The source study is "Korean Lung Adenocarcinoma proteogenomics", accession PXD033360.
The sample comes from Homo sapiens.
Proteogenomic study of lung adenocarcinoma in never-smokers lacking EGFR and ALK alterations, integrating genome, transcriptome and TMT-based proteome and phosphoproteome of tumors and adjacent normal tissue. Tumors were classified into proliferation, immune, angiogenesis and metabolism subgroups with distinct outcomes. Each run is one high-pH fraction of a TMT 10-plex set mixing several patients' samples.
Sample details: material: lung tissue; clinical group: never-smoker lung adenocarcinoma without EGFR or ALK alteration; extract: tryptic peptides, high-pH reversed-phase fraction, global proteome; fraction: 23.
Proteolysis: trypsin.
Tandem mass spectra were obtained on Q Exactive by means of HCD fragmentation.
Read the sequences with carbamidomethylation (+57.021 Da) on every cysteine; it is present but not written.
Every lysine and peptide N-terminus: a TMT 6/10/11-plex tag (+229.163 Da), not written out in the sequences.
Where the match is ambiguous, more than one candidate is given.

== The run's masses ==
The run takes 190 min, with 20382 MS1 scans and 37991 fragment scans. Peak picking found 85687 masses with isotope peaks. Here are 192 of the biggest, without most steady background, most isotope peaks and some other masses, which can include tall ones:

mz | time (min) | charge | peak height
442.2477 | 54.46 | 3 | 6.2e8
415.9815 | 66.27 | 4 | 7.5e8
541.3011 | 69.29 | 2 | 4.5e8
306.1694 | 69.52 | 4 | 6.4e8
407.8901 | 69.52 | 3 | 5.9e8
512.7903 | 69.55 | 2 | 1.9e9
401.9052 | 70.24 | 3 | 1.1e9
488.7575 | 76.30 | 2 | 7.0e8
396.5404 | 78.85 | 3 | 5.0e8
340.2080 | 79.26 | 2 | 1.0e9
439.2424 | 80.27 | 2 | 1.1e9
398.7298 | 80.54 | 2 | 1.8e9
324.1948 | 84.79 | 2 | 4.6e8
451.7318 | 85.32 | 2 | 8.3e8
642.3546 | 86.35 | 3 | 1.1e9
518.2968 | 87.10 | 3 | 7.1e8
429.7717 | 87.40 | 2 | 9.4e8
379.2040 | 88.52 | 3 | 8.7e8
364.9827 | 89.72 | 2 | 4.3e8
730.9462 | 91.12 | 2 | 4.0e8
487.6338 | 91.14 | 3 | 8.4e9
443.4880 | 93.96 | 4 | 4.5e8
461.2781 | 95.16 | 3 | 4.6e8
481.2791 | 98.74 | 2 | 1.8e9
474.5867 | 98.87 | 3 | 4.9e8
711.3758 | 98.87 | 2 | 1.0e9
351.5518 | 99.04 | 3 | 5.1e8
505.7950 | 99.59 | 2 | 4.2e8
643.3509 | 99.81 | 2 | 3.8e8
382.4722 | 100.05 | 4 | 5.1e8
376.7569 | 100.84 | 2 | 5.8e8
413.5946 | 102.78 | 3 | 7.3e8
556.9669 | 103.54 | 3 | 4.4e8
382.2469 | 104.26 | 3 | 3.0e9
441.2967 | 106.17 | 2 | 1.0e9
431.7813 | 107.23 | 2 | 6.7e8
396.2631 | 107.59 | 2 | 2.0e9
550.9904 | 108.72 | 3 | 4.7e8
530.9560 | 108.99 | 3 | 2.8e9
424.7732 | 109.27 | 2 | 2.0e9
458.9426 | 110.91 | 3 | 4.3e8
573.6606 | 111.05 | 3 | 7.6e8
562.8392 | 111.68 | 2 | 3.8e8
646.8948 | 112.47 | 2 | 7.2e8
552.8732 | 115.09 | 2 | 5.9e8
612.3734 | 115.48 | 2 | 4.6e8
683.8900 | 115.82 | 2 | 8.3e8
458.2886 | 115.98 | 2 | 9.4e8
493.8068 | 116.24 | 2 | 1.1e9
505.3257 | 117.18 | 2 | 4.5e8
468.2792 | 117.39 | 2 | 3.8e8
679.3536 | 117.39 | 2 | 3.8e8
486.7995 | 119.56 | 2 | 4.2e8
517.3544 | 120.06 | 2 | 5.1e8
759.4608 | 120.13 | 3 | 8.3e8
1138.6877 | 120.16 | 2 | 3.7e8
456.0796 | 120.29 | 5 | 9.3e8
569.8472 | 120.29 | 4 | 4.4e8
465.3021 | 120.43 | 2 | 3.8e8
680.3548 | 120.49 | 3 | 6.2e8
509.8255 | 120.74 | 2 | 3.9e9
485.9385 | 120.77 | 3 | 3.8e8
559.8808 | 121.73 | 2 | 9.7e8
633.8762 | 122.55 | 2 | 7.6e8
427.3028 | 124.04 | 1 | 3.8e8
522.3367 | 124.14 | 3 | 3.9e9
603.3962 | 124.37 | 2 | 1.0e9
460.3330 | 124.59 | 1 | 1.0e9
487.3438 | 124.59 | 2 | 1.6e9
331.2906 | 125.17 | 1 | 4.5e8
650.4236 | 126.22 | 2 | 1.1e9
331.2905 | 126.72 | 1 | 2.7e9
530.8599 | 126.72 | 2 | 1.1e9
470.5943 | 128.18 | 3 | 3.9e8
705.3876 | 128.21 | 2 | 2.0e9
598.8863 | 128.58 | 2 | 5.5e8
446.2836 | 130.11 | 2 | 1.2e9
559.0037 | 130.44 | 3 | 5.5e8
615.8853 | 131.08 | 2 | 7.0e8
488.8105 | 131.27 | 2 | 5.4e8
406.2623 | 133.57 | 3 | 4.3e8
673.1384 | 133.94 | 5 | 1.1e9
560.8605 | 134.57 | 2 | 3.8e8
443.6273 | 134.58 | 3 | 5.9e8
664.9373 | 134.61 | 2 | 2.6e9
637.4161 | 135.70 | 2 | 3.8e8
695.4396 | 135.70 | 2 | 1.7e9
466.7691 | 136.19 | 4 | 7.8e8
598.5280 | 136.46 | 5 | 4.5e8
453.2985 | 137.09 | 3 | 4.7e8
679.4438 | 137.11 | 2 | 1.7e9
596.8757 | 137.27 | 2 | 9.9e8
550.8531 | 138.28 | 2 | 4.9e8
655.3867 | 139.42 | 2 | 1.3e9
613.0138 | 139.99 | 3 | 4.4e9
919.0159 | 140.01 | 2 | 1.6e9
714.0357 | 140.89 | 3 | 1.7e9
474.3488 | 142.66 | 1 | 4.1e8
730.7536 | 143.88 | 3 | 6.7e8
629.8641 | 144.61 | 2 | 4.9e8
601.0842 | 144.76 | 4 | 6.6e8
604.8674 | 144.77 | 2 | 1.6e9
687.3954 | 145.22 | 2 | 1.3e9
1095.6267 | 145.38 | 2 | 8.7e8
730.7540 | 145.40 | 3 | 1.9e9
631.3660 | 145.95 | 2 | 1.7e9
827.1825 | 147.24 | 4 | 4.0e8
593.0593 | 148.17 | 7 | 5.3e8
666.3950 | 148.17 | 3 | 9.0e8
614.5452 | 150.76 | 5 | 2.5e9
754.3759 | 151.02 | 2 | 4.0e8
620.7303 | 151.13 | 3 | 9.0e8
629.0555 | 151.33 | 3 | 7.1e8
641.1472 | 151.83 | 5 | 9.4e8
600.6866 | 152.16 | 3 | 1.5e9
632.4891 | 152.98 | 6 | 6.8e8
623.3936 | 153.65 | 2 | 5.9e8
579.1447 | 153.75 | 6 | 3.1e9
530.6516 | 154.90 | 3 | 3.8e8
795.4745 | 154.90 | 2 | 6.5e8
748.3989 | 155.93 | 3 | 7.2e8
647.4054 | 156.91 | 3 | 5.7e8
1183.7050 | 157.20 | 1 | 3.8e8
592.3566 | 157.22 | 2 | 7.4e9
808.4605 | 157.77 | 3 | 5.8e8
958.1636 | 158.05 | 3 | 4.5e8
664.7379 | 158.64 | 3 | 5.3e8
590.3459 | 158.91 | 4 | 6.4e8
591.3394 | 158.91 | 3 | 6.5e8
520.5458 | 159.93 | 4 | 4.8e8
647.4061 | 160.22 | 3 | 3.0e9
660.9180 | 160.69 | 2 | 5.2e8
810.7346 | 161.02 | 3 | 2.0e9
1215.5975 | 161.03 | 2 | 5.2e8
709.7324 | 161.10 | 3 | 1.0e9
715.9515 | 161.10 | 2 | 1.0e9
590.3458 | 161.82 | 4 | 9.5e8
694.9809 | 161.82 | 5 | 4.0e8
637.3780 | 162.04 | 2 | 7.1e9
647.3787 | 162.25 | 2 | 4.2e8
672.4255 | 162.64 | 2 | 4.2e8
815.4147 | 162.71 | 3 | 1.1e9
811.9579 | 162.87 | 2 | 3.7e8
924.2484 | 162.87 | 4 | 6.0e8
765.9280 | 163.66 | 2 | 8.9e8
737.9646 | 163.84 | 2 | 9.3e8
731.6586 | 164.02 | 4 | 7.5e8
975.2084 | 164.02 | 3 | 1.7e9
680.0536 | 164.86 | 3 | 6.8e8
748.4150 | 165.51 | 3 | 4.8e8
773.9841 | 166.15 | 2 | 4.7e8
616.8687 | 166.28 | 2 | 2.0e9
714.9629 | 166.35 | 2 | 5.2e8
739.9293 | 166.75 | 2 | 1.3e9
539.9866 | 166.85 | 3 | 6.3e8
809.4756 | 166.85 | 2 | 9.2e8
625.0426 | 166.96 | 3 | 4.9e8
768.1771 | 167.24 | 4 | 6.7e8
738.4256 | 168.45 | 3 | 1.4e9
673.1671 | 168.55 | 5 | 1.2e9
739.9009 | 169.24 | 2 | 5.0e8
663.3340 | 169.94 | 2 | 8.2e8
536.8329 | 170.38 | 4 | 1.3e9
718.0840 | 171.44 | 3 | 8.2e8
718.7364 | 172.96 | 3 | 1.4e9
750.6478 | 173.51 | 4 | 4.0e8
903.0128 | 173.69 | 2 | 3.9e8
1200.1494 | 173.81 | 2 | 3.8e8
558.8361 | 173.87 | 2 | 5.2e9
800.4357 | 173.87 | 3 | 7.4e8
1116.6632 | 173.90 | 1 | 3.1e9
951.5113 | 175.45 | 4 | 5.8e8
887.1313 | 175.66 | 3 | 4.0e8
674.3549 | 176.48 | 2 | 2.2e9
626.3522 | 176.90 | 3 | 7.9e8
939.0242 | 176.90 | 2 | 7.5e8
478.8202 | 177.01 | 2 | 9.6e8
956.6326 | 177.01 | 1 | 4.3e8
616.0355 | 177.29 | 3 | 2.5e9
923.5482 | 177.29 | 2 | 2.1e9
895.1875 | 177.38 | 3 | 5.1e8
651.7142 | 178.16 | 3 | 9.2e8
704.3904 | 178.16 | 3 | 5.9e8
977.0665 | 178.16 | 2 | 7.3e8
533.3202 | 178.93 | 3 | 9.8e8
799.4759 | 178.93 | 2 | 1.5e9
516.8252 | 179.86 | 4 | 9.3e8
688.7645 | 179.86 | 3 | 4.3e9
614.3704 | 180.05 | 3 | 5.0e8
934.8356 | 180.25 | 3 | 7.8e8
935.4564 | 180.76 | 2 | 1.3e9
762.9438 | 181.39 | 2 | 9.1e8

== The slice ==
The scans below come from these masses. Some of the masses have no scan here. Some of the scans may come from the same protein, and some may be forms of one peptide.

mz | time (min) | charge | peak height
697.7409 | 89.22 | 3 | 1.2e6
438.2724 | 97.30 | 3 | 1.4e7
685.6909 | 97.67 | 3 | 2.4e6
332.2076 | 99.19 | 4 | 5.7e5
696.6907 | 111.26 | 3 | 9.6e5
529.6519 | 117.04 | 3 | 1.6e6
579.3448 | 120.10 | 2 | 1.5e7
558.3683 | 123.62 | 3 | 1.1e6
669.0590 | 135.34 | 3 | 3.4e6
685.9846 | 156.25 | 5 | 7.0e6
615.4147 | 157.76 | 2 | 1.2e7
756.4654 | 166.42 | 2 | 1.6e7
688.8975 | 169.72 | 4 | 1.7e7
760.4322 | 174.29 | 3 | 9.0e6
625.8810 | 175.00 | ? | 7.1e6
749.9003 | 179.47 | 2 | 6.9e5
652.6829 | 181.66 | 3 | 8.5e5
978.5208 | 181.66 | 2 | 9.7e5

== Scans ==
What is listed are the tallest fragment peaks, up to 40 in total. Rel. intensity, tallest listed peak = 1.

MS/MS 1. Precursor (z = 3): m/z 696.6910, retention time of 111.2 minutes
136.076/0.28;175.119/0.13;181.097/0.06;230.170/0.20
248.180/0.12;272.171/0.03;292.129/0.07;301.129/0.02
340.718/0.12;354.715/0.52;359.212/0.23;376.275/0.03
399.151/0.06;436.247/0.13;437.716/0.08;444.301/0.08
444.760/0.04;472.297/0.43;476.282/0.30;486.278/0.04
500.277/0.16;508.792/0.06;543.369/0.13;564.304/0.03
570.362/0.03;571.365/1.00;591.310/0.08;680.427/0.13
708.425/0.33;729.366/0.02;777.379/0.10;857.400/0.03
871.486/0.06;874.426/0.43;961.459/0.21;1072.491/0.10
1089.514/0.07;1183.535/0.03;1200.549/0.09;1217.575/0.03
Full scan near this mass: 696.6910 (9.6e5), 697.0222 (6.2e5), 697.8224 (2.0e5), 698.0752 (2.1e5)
Fragment assignments: 136.08 imm. Y, 175.12 y(1), 230.17 tag ion, 292.13 internal YQ, 301.13 internal HY, 354.72 b(4)^2, 359.21 b(1), 399.15 internal PGED, 436.25 b(5)^2, 437.72 y(8)^2, 444.30 a(2), 472.30 b(2), 476.28 y(4), 500.28 b(6)^2, 543.37 a(3), 564.30 b(7)^2, 571.37 b(3), 591.31 y(5), 680.43 a(4), 708.43 b(4), 777.38 y(7), 857.40 y(8)-17, 871.49 b(5), 874.43 y(8), 961.46 y(9), 1072.49 y(10)-17, 1089.51 y(10), 1200.55 y(11)-17, 1217.58 y(11)
Candidate peptides:
#1 ELVHYQQSPGEDTSLR, confident, 99%

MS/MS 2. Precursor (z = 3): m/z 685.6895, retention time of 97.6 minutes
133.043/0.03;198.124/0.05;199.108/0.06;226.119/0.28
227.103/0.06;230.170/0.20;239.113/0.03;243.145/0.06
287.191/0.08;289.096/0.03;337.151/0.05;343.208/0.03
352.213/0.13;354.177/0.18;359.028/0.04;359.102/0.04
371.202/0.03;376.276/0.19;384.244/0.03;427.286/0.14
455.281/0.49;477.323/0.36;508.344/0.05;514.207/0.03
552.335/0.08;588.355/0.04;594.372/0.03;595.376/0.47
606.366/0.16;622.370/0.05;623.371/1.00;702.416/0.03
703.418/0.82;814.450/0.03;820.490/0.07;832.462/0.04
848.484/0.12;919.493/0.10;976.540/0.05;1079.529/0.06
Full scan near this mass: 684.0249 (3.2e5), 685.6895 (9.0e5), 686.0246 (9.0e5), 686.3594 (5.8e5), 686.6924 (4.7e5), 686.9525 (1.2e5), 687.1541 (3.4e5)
Fragment assignments: 133.04 imm. C(cam), 198.12 internal PQ-28, 199.11 internal EP-28, 226.12 internal PQ, 227.10 internal EP, 230.17 tag ion, 287.19 b(1), 289.10 internal QC, 343.21 y(4)-18^2, 352.21 y(4)^2, 354.18 internal PQQ, 376.28 y(1), 384.24 b(2), 427.29 a(3), 455.28 b(3), 477.32 y(2), 514.21 internal PQQC, 552.34 b(4), 588.36 y(3)-18, 595.38 a(5), 606.37 y(3), 623.37 b(5), 702.42 b(6)-18, 703.42 y(4), 814.45 y(5)-18, 820.49 a(7), 832.46 y(5), 848.48 b(7), 919.49 y(6), 976.54 b(8), 1079.53 y(7)
Candidate peptides:
#1 GPAPAPQQCSEPETK, confident, 99%

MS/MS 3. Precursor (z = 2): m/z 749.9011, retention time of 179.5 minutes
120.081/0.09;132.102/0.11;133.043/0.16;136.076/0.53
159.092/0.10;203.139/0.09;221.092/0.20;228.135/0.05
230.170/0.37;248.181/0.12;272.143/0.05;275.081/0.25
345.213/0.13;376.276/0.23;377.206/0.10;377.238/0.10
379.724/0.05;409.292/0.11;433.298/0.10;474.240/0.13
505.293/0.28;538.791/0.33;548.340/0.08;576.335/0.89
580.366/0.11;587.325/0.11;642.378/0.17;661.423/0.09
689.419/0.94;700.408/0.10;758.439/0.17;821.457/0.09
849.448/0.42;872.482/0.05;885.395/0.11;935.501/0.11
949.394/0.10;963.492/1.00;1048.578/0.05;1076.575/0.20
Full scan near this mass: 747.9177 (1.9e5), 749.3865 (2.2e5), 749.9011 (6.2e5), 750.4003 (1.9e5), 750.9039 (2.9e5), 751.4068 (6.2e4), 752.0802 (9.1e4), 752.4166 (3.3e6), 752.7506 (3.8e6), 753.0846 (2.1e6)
Fragment assignments: 120.08 imm. F, 132.10 y(1), 133.04 imm. C(cam), 136.08 imm. Y, 203.14 y(2), 221.09 internal YG, 228.14 internal NL, 230.17 tag ion, 275.08 internal CN, 377.24 b(1), 505.29 b(2), 548.34 a(3), 576.34 b(3), 661.42 a(4), 689.42 b(4), 821.46 a(5), 849.45 b(5), 935.50 a(6), 963.49 b(6), 1048.58 a(7), 1076.58 b(7)
Candidate peptides:
#1 FQALCNLYGAI, confident, 99%

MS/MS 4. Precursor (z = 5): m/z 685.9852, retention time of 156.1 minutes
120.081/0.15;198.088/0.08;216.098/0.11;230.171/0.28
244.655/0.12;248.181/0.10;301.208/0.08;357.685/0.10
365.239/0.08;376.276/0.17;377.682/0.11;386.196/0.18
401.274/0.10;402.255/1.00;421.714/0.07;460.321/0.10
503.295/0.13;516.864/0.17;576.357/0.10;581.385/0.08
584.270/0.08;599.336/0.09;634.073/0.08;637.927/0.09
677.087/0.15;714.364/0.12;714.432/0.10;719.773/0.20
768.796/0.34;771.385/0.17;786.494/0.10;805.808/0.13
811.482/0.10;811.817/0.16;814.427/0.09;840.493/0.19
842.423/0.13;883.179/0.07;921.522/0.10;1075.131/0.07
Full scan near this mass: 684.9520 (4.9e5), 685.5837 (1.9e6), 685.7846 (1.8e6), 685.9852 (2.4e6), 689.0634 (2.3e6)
Fragment assignments: 120.08 imm. F, 198.09 internal GAS-18, 216.10 internal GAS, 230.17 tag ion, 301.21 b(1), 376.28 y(1), 460.32 y(4)^2, 516.86 y(5)^2, 581.39 y(6)^2, 599.34 b(4)-64, 634.07 y(12)^3, 637.93 y(7)^2, 677.09 y(13)^3, 714.36 b(5)-64, 719.77 y(14)^3, 768.80 y(15)^3, 771.39 b(6)-64, 811.48 y(16)^3, 811.82 y(16)^3 M+1, 840.49 y(17)^3, 842.42 b(7)-64, 883.18 y(19)^3, 921.52 y(20)^3
Candidate peptides:
#1 AM(+15.99)SQDGASQFQEVIRQELELSVKK with an M+1 precursor, probable, 85%

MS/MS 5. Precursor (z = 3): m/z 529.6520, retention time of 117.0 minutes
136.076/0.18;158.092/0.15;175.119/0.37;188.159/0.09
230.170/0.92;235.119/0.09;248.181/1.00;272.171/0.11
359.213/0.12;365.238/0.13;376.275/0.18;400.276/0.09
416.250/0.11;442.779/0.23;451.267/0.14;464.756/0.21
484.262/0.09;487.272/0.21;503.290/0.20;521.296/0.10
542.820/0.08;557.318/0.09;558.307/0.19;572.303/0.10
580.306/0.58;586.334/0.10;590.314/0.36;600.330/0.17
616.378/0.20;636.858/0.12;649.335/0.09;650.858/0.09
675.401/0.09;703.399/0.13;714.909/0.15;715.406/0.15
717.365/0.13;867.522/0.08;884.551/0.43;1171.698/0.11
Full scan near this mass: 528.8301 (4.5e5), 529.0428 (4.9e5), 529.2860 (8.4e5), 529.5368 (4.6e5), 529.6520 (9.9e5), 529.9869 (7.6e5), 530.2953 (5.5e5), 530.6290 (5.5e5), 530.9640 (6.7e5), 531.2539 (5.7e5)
Fragment assignments: 158.09 y(1)-17, 175.12 y(1), 230.17 tag ion, 272.17 y(2), 416.25 b(1), 442.78 y(6)^2, 572.30 b(3)-18, 590.31 b(3), 675.40 a(4), 703.40 b(4), 867.52 y(6)-17, 884.55 y(6), 1171.70 y(9)
Candidate peptides:
#1 WSSIPASKPR, confident, 99%

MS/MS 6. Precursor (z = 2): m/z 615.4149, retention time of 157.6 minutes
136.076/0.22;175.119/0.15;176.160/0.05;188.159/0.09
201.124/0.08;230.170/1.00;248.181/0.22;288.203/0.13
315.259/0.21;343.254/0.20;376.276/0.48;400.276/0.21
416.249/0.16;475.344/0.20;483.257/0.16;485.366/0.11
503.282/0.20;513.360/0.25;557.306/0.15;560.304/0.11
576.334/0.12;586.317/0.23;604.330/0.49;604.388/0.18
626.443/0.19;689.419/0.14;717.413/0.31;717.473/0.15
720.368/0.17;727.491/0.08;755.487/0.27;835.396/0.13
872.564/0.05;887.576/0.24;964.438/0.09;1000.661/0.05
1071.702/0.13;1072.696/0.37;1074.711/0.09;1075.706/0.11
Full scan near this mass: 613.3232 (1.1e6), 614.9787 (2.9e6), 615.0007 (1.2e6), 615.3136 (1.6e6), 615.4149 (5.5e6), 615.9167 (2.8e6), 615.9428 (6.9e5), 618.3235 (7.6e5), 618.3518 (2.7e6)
Fragment assignments: 230.17 tag ion, 315.26 a(1), 343.25 b(1), 376.28 y(1), 400.28 b(2), 475.34 y(2), 485.37 a(3), 513.36 b(3), 604.39 y(3), 626.44 b(4), 717.47 y(4), 727.49 a(5), 755.49 b(5), 887.58 y(6)
Candidate peptides:
#1 LGLLEVK, confident, 99%

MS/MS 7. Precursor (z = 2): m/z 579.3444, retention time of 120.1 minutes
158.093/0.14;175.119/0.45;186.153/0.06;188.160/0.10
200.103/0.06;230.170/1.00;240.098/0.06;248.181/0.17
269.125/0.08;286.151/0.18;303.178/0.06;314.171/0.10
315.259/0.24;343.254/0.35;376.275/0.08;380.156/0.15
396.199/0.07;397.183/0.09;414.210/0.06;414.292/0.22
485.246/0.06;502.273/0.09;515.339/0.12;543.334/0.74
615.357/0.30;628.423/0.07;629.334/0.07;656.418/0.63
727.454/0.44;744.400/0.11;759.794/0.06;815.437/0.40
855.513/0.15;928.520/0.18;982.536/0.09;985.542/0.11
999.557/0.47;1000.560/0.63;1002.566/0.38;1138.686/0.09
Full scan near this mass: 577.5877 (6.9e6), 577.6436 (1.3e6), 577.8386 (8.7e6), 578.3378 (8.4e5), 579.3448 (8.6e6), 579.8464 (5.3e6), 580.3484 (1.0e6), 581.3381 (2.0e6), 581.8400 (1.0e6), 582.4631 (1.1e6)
Fragment assignments: 158.09 y(1)-17, 175.12 y(1), 200.10 internal AQ, 230.17 tag ion, 286.15 y(2)-17, 303.18 y(2), 314.17 internal AEL, 315.26 a(1), 343.25 b(1), 414.21 y(3)-17, 414.29 b(2), 485.25 y(4)-17, 502.27 y(4), 515.34 a(3), 543.33 b(3), 615.36 y(5), 628.42 a(4), 656.42 b(4), 727.45 b(5), 744.40 y(6), 815.44 y(7), 855.51 b(6)
Candidate peptides:
#1 LAELAQQR, confident, 99%

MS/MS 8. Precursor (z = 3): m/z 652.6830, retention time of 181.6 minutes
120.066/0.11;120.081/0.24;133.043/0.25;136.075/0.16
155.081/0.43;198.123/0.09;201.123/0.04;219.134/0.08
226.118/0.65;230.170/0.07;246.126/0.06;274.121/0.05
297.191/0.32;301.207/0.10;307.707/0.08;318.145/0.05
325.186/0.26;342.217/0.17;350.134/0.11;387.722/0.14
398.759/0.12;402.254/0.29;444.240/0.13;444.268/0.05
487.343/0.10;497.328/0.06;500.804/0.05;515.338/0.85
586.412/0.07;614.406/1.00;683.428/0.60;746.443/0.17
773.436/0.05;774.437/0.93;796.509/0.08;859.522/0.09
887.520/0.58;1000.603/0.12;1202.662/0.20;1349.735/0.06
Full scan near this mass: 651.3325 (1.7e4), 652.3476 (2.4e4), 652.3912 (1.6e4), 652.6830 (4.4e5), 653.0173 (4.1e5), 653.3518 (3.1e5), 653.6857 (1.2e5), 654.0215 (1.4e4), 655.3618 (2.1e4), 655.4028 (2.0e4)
Fragment assignments: 120.07 y(1), 120.08 imm. F, 133.04 imm. C(cam), 136.08 imm. Y, 155.08 internal PG, 201.12 y(2)-18, 219.13 y(2), 226.12 internal PGA, 230.17 tag ion, 246.13 internal CL-28, 274.12 internal CL, 301.21 b(1), 318.15 internal YPG, 325.19 internal PGAV, 350.13 internal SDF, 402.25 b(2), 444.24 y(5), 487.34 a(3), 497.33 b(3)-18, 515.34 b(3), 586.41 a(4), 614.41 b(4), 746.44 a(5), 774.44 b(5), 859.52 a(6), 887.52 b(6), 1000.60 b(7), 1202.66 b(9), 1349.74 b(10)
Candidate peptides:
#1 ATLVCLISDFYPGAVT, confident, 99%

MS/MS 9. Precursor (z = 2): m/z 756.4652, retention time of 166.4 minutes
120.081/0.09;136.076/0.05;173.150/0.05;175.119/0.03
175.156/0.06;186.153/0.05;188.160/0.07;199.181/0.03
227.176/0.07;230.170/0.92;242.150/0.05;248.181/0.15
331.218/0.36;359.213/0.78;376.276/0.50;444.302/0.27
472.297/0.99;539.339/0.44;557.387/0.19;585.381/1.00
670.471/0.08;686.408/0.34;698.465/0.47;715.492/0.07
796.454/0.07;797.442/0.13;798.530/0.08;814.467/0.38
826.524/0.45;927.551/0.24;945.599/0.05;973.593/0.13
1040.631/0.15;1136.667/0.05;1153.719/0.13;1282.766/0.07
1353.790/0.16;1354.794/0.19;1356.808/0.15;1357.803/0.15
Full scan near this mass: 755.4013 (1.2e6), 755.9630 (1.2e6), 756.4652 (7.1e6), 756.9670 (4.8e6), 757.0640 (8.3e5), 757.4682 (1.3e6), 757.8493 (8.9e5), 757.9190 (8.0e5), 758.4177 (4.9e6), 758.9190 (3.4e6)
Fragment assignments: 120.08 imm. F, 136.08 imm. Y, 199.18 internal LL-28, 227.18 internal LL, 230.17 tag ion, 242.15 internal IQ, 331.22 a(1), 359.21 b(1), 376.28 y(1), 444.30 a(2), 472.30 b(2), 539.34 y(2), 557.39 a(3), 585.38 b(3), 670.47 a(4), 686.41 y(3), 698.47 b(4), 796.45 y(4)-18, 797.44 y(4)-17, 798.53 a(5), 814.47 y(4), 826.52 b(5), 927.55 y(5), 945.60 a(6), 973.59 b(6), 1040.63 y(6), 1153.72 y(7)
Candidate peptides:
#1 ELLIQFYK, confident, 99%

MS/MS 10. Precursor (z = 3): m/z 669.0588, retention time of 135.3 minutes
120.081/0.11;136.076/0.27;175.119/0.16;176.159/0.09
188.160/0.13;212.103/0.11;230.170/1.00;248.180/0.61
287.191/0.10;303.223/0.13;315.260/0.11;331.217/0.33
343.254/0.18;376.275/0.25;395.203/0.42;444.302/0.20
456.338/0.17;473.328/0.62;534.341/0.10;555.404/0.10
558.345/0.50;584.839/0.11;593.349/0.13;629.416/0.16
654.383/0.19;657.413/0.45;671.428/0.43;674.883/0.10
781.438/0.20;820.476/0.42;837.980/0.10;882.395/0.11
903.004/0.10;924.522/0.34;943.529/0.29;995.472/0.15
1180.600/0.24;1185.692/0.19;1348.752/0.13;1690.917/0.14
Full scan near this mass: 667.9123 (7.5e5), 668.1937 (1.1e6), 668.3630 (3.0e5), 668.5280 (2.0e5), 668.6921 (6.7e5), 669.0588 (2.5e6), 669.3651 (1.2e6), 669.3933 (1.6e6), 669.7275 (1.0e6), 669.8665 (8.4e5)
Fragment assignments: 120.08 imm. F, 136.08 imm. Y, 212.10 internal PN, 230.17 tag ion, 303.22 a(1), 331.22 b(1), 376.28 y(1), 444.30 b(2), 473.33 y(2), 558.35 b(3), 584.84 y(8)-17^2, 593.35 y(8)^2, 629.42 a(4), 657.41 b(4), 671.43 y(4), 674.88 y(9)^2, 781.44 y(11)^2, 820.48 b(5), 837.98 y(12)^2, 1185.69 y(8), 1348.75 y(9)
Candidate peptides:
#1 TINVYPNFRPTPK, confident, 99%
Probable co-eluting peptide: LLVGSEDYGR [z=2] - 175.12 y(1), 395.20 y(3), 456.34 b(2), 555.40 b(3), 882.40 y(8), 943.53 b(7), 995.47 y(9)

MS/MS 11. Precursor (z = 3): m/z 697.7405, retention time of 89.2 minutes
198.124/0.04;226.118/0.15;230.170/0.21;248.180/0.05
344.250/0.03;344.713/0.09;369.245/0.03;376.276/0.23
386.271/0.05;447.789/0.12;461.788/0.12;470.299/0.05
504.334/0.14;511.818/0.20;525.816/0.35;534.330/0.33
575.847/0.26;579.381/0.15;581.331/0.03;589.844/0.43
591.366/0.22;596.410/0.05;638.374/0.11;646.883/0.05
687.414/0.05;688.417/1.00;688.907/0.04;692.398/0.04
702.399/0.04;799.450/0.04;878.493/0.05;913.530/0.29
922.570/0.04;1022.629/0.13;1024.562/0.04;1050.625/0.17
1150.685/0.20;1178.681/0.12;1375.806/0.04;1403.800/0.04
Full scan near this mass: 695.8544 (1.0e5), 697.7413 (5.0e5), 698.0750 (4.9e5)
Fragment assignments: 198.12 internal QP-28, 226.12 internal QP, 230.17 tag ion, 344.71 y(4)^2, 376.28 y(1), 386.27 b(1), 461.79 b(6)^2, 504.33 y(2), 525.82 b(7)^2, 579.38 b(3)-17, 581.33 b(8)-17^2, 589.84 b(8)^2, 591.37 y(3), 596.41 b(3), 638.37 b(9)^2, 688.42 y(4), 702.40 b(10)^2, 799.45 y(5)-17, 913.53 y(6), 922.57 b(6), 1022.63 a(7), 1024.56 y(7)-17, 1050.63 b(7), 1150.69 a(8), 1178.68 b(8), 1375.81 a(10), 1403.80 b(10)
Candidate peptides:
#1 RPLPTQQQPQPSQK, confident, 99%

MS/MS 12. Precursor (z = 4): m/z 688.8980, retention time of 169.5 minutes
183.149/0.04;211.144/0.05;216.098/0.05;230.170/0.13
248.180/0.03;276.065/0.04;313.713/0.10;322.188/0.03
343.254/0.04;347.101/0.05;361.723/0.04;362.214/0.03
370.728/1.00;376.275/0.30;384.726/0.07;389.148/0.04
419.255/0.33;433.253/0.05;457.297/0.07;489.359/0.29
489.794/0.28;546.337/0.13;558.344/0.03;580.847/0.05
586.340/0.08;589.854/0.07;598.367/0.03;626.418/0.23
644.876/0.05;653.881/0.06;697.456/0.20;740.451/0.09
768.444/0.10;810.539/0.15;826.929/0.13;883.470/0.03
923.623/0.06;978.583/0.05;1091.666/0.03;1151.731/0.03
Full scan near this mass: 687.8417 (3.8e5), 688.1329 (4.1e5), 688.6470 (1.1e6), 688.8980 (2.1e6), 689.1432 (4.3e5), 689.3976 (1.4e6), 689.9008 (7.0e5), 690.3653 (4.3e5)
Fragment assignments: 230.17 tag ion, 313.71 y(3)^2, 322.19 internal LAH, 343.25 b(1), 347.10 internal ACD, 376.28 y(1), 389.15 internal CDL, 457.30 b(2), 489.36 y(2), 558.34 a(3), 586.34 b(3), 626.42 y(3), 697.46 y(4), 768.44 b(5)-64, 810.54 y(5), 923.62 y(6), 978.58 b(7)-64, 1091.67 b(8)-64, 1151.73 y(8)
Candidate peptides:
#1 LNEM(+15.99)VPLISQACDLLLAHLK, probable, 90%

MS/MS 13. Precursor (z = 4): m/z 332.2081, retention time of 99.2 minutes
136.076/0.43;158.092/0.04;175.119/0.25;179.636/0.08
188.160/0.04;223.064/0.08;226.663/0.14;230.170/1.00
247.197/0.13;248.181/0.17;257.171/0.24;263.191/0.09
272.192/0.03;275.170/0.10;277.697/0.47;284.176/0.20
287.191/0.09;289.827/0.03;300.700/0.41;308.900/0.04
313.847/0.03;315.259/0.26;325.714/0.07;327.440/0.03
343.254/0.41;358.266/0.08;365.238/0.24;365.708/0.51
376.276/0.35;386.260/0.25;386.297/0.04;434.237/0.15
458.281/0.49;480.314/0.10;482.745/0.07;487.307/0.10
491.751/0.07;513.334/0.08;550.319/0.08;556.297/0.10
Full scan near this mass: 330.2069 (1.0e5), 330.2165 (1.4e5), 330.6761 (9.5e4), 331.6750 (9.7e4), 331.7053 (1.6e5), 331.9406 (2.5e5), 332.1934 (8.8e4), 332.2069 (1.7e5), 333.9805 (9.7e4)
Fragment assignments: 136.08 imm. Y, 230.17 tag ion, 257.17 y(2)^2, 315.26 a(1), 325.71 b(4)^2, 343.25 b(1), 358.27 y(1)-18, 376.28 y(1), 480.31 b(2), 513.33 y(2)
Candidate peptides:
#1 IHLGYHK, likely, 75%

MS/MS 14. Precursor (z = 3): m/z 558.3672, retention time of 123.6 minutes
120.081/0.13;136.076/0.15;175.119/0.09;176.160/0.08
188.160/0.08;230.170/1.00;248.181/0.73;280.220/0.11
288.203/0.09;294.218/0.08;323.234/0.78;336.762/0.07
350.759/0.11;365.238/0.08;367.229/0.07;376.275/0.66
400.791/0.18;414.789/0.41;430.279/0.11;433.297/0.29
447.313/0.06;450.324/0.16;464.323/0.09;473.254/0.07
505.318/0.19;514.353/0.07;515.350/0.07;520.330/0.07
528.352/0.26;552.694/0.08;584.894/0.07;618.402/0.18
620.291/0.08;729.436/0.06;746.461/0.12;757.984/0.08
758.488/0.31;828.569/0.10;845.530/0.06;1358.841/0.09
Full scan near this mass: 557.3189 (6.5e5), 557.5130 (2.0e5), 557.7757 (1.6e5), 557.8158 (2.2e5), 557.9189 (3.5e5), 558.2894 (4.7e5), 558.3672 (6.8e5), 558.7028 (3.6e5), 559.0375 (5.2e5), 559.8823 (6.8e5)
Fragment assignments: 230.17 tag ion, 294.22 b(1)^2, 350.76 b(2)^2, 376.28 y(1), 414.79 b(3)^2, 464.32 b(4)^2, 505.32 y(2), 528.35 b(5)^2, 552.69 p-17^3, 584.89 b(6)^2, 618.40 y(3), 729.44 y(4)-17, 746.46 y(4), 828.57 b(3), 845.53 y(5)
Candidate peptides:
#1 KLQVQLEK, confident, 99%

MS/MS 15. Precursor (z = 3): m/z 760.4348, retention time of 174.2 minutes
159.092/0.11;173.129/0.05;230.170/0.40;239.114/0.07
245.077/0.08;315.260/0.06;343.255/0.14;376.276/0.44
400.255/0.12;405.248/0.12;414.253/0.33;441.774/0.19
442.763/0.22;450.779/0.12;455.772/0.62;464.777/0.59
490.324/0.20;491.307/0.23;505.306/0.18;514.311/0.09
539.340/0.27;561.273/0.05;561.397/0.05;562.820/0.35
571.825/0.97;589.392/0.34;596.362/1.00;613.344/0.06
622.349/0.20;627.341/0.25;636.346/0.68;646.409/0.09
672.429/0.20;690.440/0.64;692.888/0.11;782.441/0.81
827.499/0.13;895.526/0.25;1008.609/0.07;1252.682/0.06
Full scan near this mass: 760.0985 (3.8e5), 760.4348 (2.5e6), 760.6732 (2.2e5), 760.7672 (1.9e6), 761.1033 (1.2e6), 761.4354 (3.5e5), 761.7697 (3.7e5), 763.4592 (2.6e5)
Fragment assignments: 159.09 imm. W, 230.17 tag ion, 239.11 internal TH, 245.08 internal DE, 315.26 a(1), 343.26 b(1), 376.28 y(1), 405.25 b(5)-18^2, 414.25 b(5)^2, 455.77 b(6)-18^2, 464.78 b(6)^2, 490.32 b(2), 505.31 b(7)-18^2, 514.31 b(7)^2, 539.34 y(2), 561.40 a(3), 562.82 b(8)-18^2, 571.83 b(8)^2, 589.39 b(3), 596.36 y(3), 627.34 b(9)-18^2, 636.35 b(9)^2, 672.43 b(4)-18, 690.44 b(4), 692.89 b(10)^2, 782.44 y(4), 827.50 b(5), 895.53 y(5), 1008.61 y(6), 1252.68 y(8)
Candidate peptides:
#1 LFVTHTVDELLWGYK, confident, 99%

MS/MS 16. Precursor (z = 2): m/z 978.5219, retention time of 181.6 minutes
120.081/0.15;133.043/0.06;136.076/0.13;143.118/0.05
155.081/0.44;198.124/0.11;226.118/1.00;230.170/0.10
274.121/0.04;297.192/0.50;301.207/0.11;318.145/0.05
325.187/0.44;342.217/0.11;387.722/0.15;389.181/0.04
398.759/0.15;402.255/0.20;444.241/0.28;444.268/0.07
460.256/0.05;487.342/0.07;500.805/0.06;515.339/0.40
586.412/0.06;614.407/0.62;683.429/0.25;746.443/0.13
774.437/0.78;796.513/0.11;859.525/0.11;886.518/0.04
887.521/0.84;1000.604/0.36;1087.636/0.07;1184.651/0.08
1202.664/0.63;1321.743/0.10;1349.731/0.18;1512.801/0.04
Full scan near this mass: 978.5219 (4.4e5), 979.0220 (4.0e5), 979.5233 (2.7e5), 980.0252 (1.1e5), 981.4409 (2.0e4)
Same neutral mass as scan 8, at another charge and at about the same time. The peaks in common include that scan's b(3), b(4), b(5), b(6), b(7), b(9), b(10) and y(5).
Fragment assignments: 120.08 imm. F, 133.04 imm. C(cam), 136.08 imm. Y, 155.08 internal PG, 226.12 internal PGA, 230.17 tag ion, 274.12 internal CL, 301.21 b(1), 318.15 internal YPG, 325.19 internal PGAV, 389.18 internal YPGA, 402.26 b(2), 444.24 y(5), 487.34 a(3), 515.34 b(3), 586.41 a(4), 614.41 b(4), 746.44 a(5), 774.44 b(5), 859.53 a(6), 887.52 b(6), 1000.60 b(7), 1087.64 b(8), 1184.65 b(9)-18, 1202.66 b(9), 1321.74 a(10), 1349.73 b(10), 1512.80 b(11)
Candidate peptides:
#1 ATLVCLISDFYPGAVT, confident, 99%

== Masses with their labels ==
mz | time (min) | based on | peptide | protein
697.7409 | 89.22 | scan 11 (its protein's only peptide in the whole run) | RPLPTQQQPQPSQK | CXXC1 (rests on one peptide)
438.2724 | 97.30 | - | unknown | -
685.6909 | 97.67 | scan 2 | GPAPAPQQCSEPETK | RABL6
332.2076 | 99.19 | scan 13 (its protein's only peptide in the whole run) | IHLGYHK (uncertain) | ZBTB41, if the peptide is right (rests on one peptide)
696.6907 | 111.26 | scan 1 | ELVHYQQSPGEDTSLR | MYO5B
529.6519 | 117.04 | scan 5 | WSSIPASKPR | RABL6
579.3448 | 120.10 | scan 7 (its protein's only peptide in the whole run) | LAELAQQR | SLC27A3 (rests on one peptide)
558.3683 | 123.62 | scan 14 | KLQVQLEK | MYO5B
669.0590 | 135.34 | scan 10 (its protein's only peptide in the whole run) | TINVYPNFRPTPK | NDUFB4 (rests on one peptide)
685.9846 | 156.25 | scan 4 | AM(+15.99)SQDGASQFQEVIRQELELSVKK with an M+1 precursor | UGP2
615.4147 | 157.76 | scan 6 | LGLLEVK | TBXAS1
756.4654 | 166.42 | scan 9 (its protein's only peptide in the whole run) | ELLIQFYK | AGO4 (or a close relative) (rests on one peptide)
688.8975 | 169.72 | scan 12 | LNEM(+15.99)VPLISQACDLLLAHLK | TBXAS1
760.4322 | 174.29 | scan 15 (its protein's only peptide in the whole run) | LFVTHTVDELLWGYK | SCARB2 (rests on one peptide)
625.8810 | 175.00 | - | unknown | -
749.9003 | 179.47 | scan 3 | FQALCNLYGAI | DDX19A (or a close relative)
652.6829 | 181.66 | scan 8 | ATLVCLISDFYPGAVT | Immunoglobulin lambda-1 light chain (P0DOX8) (or a close relative)
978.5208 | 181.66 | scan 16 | ATLVCLISDFYPGAVT | Immunoglobulin lambda-1 light chain (P0DOX8) (or a close relative)

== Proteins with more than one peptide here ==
- Scans 1 and 14: 2 peptides of Unconventional myosin-Vb (MYO5B, Q9ULV0). These scans cover residues 965-980 and 1162-1169 of its 1848 residues.
- Scans 2 and 5: 2 peptides of Rab-like protein 6 (RABL6, Q3YEC7). These scans cover residues 483-507 of its 729 residues.
- Scans 6 and 12: 2 peptides of Thromboxane-A synthase (TBXAS1, P24557). These scans cover residues 148-167 and 484-490 of its 533 residues.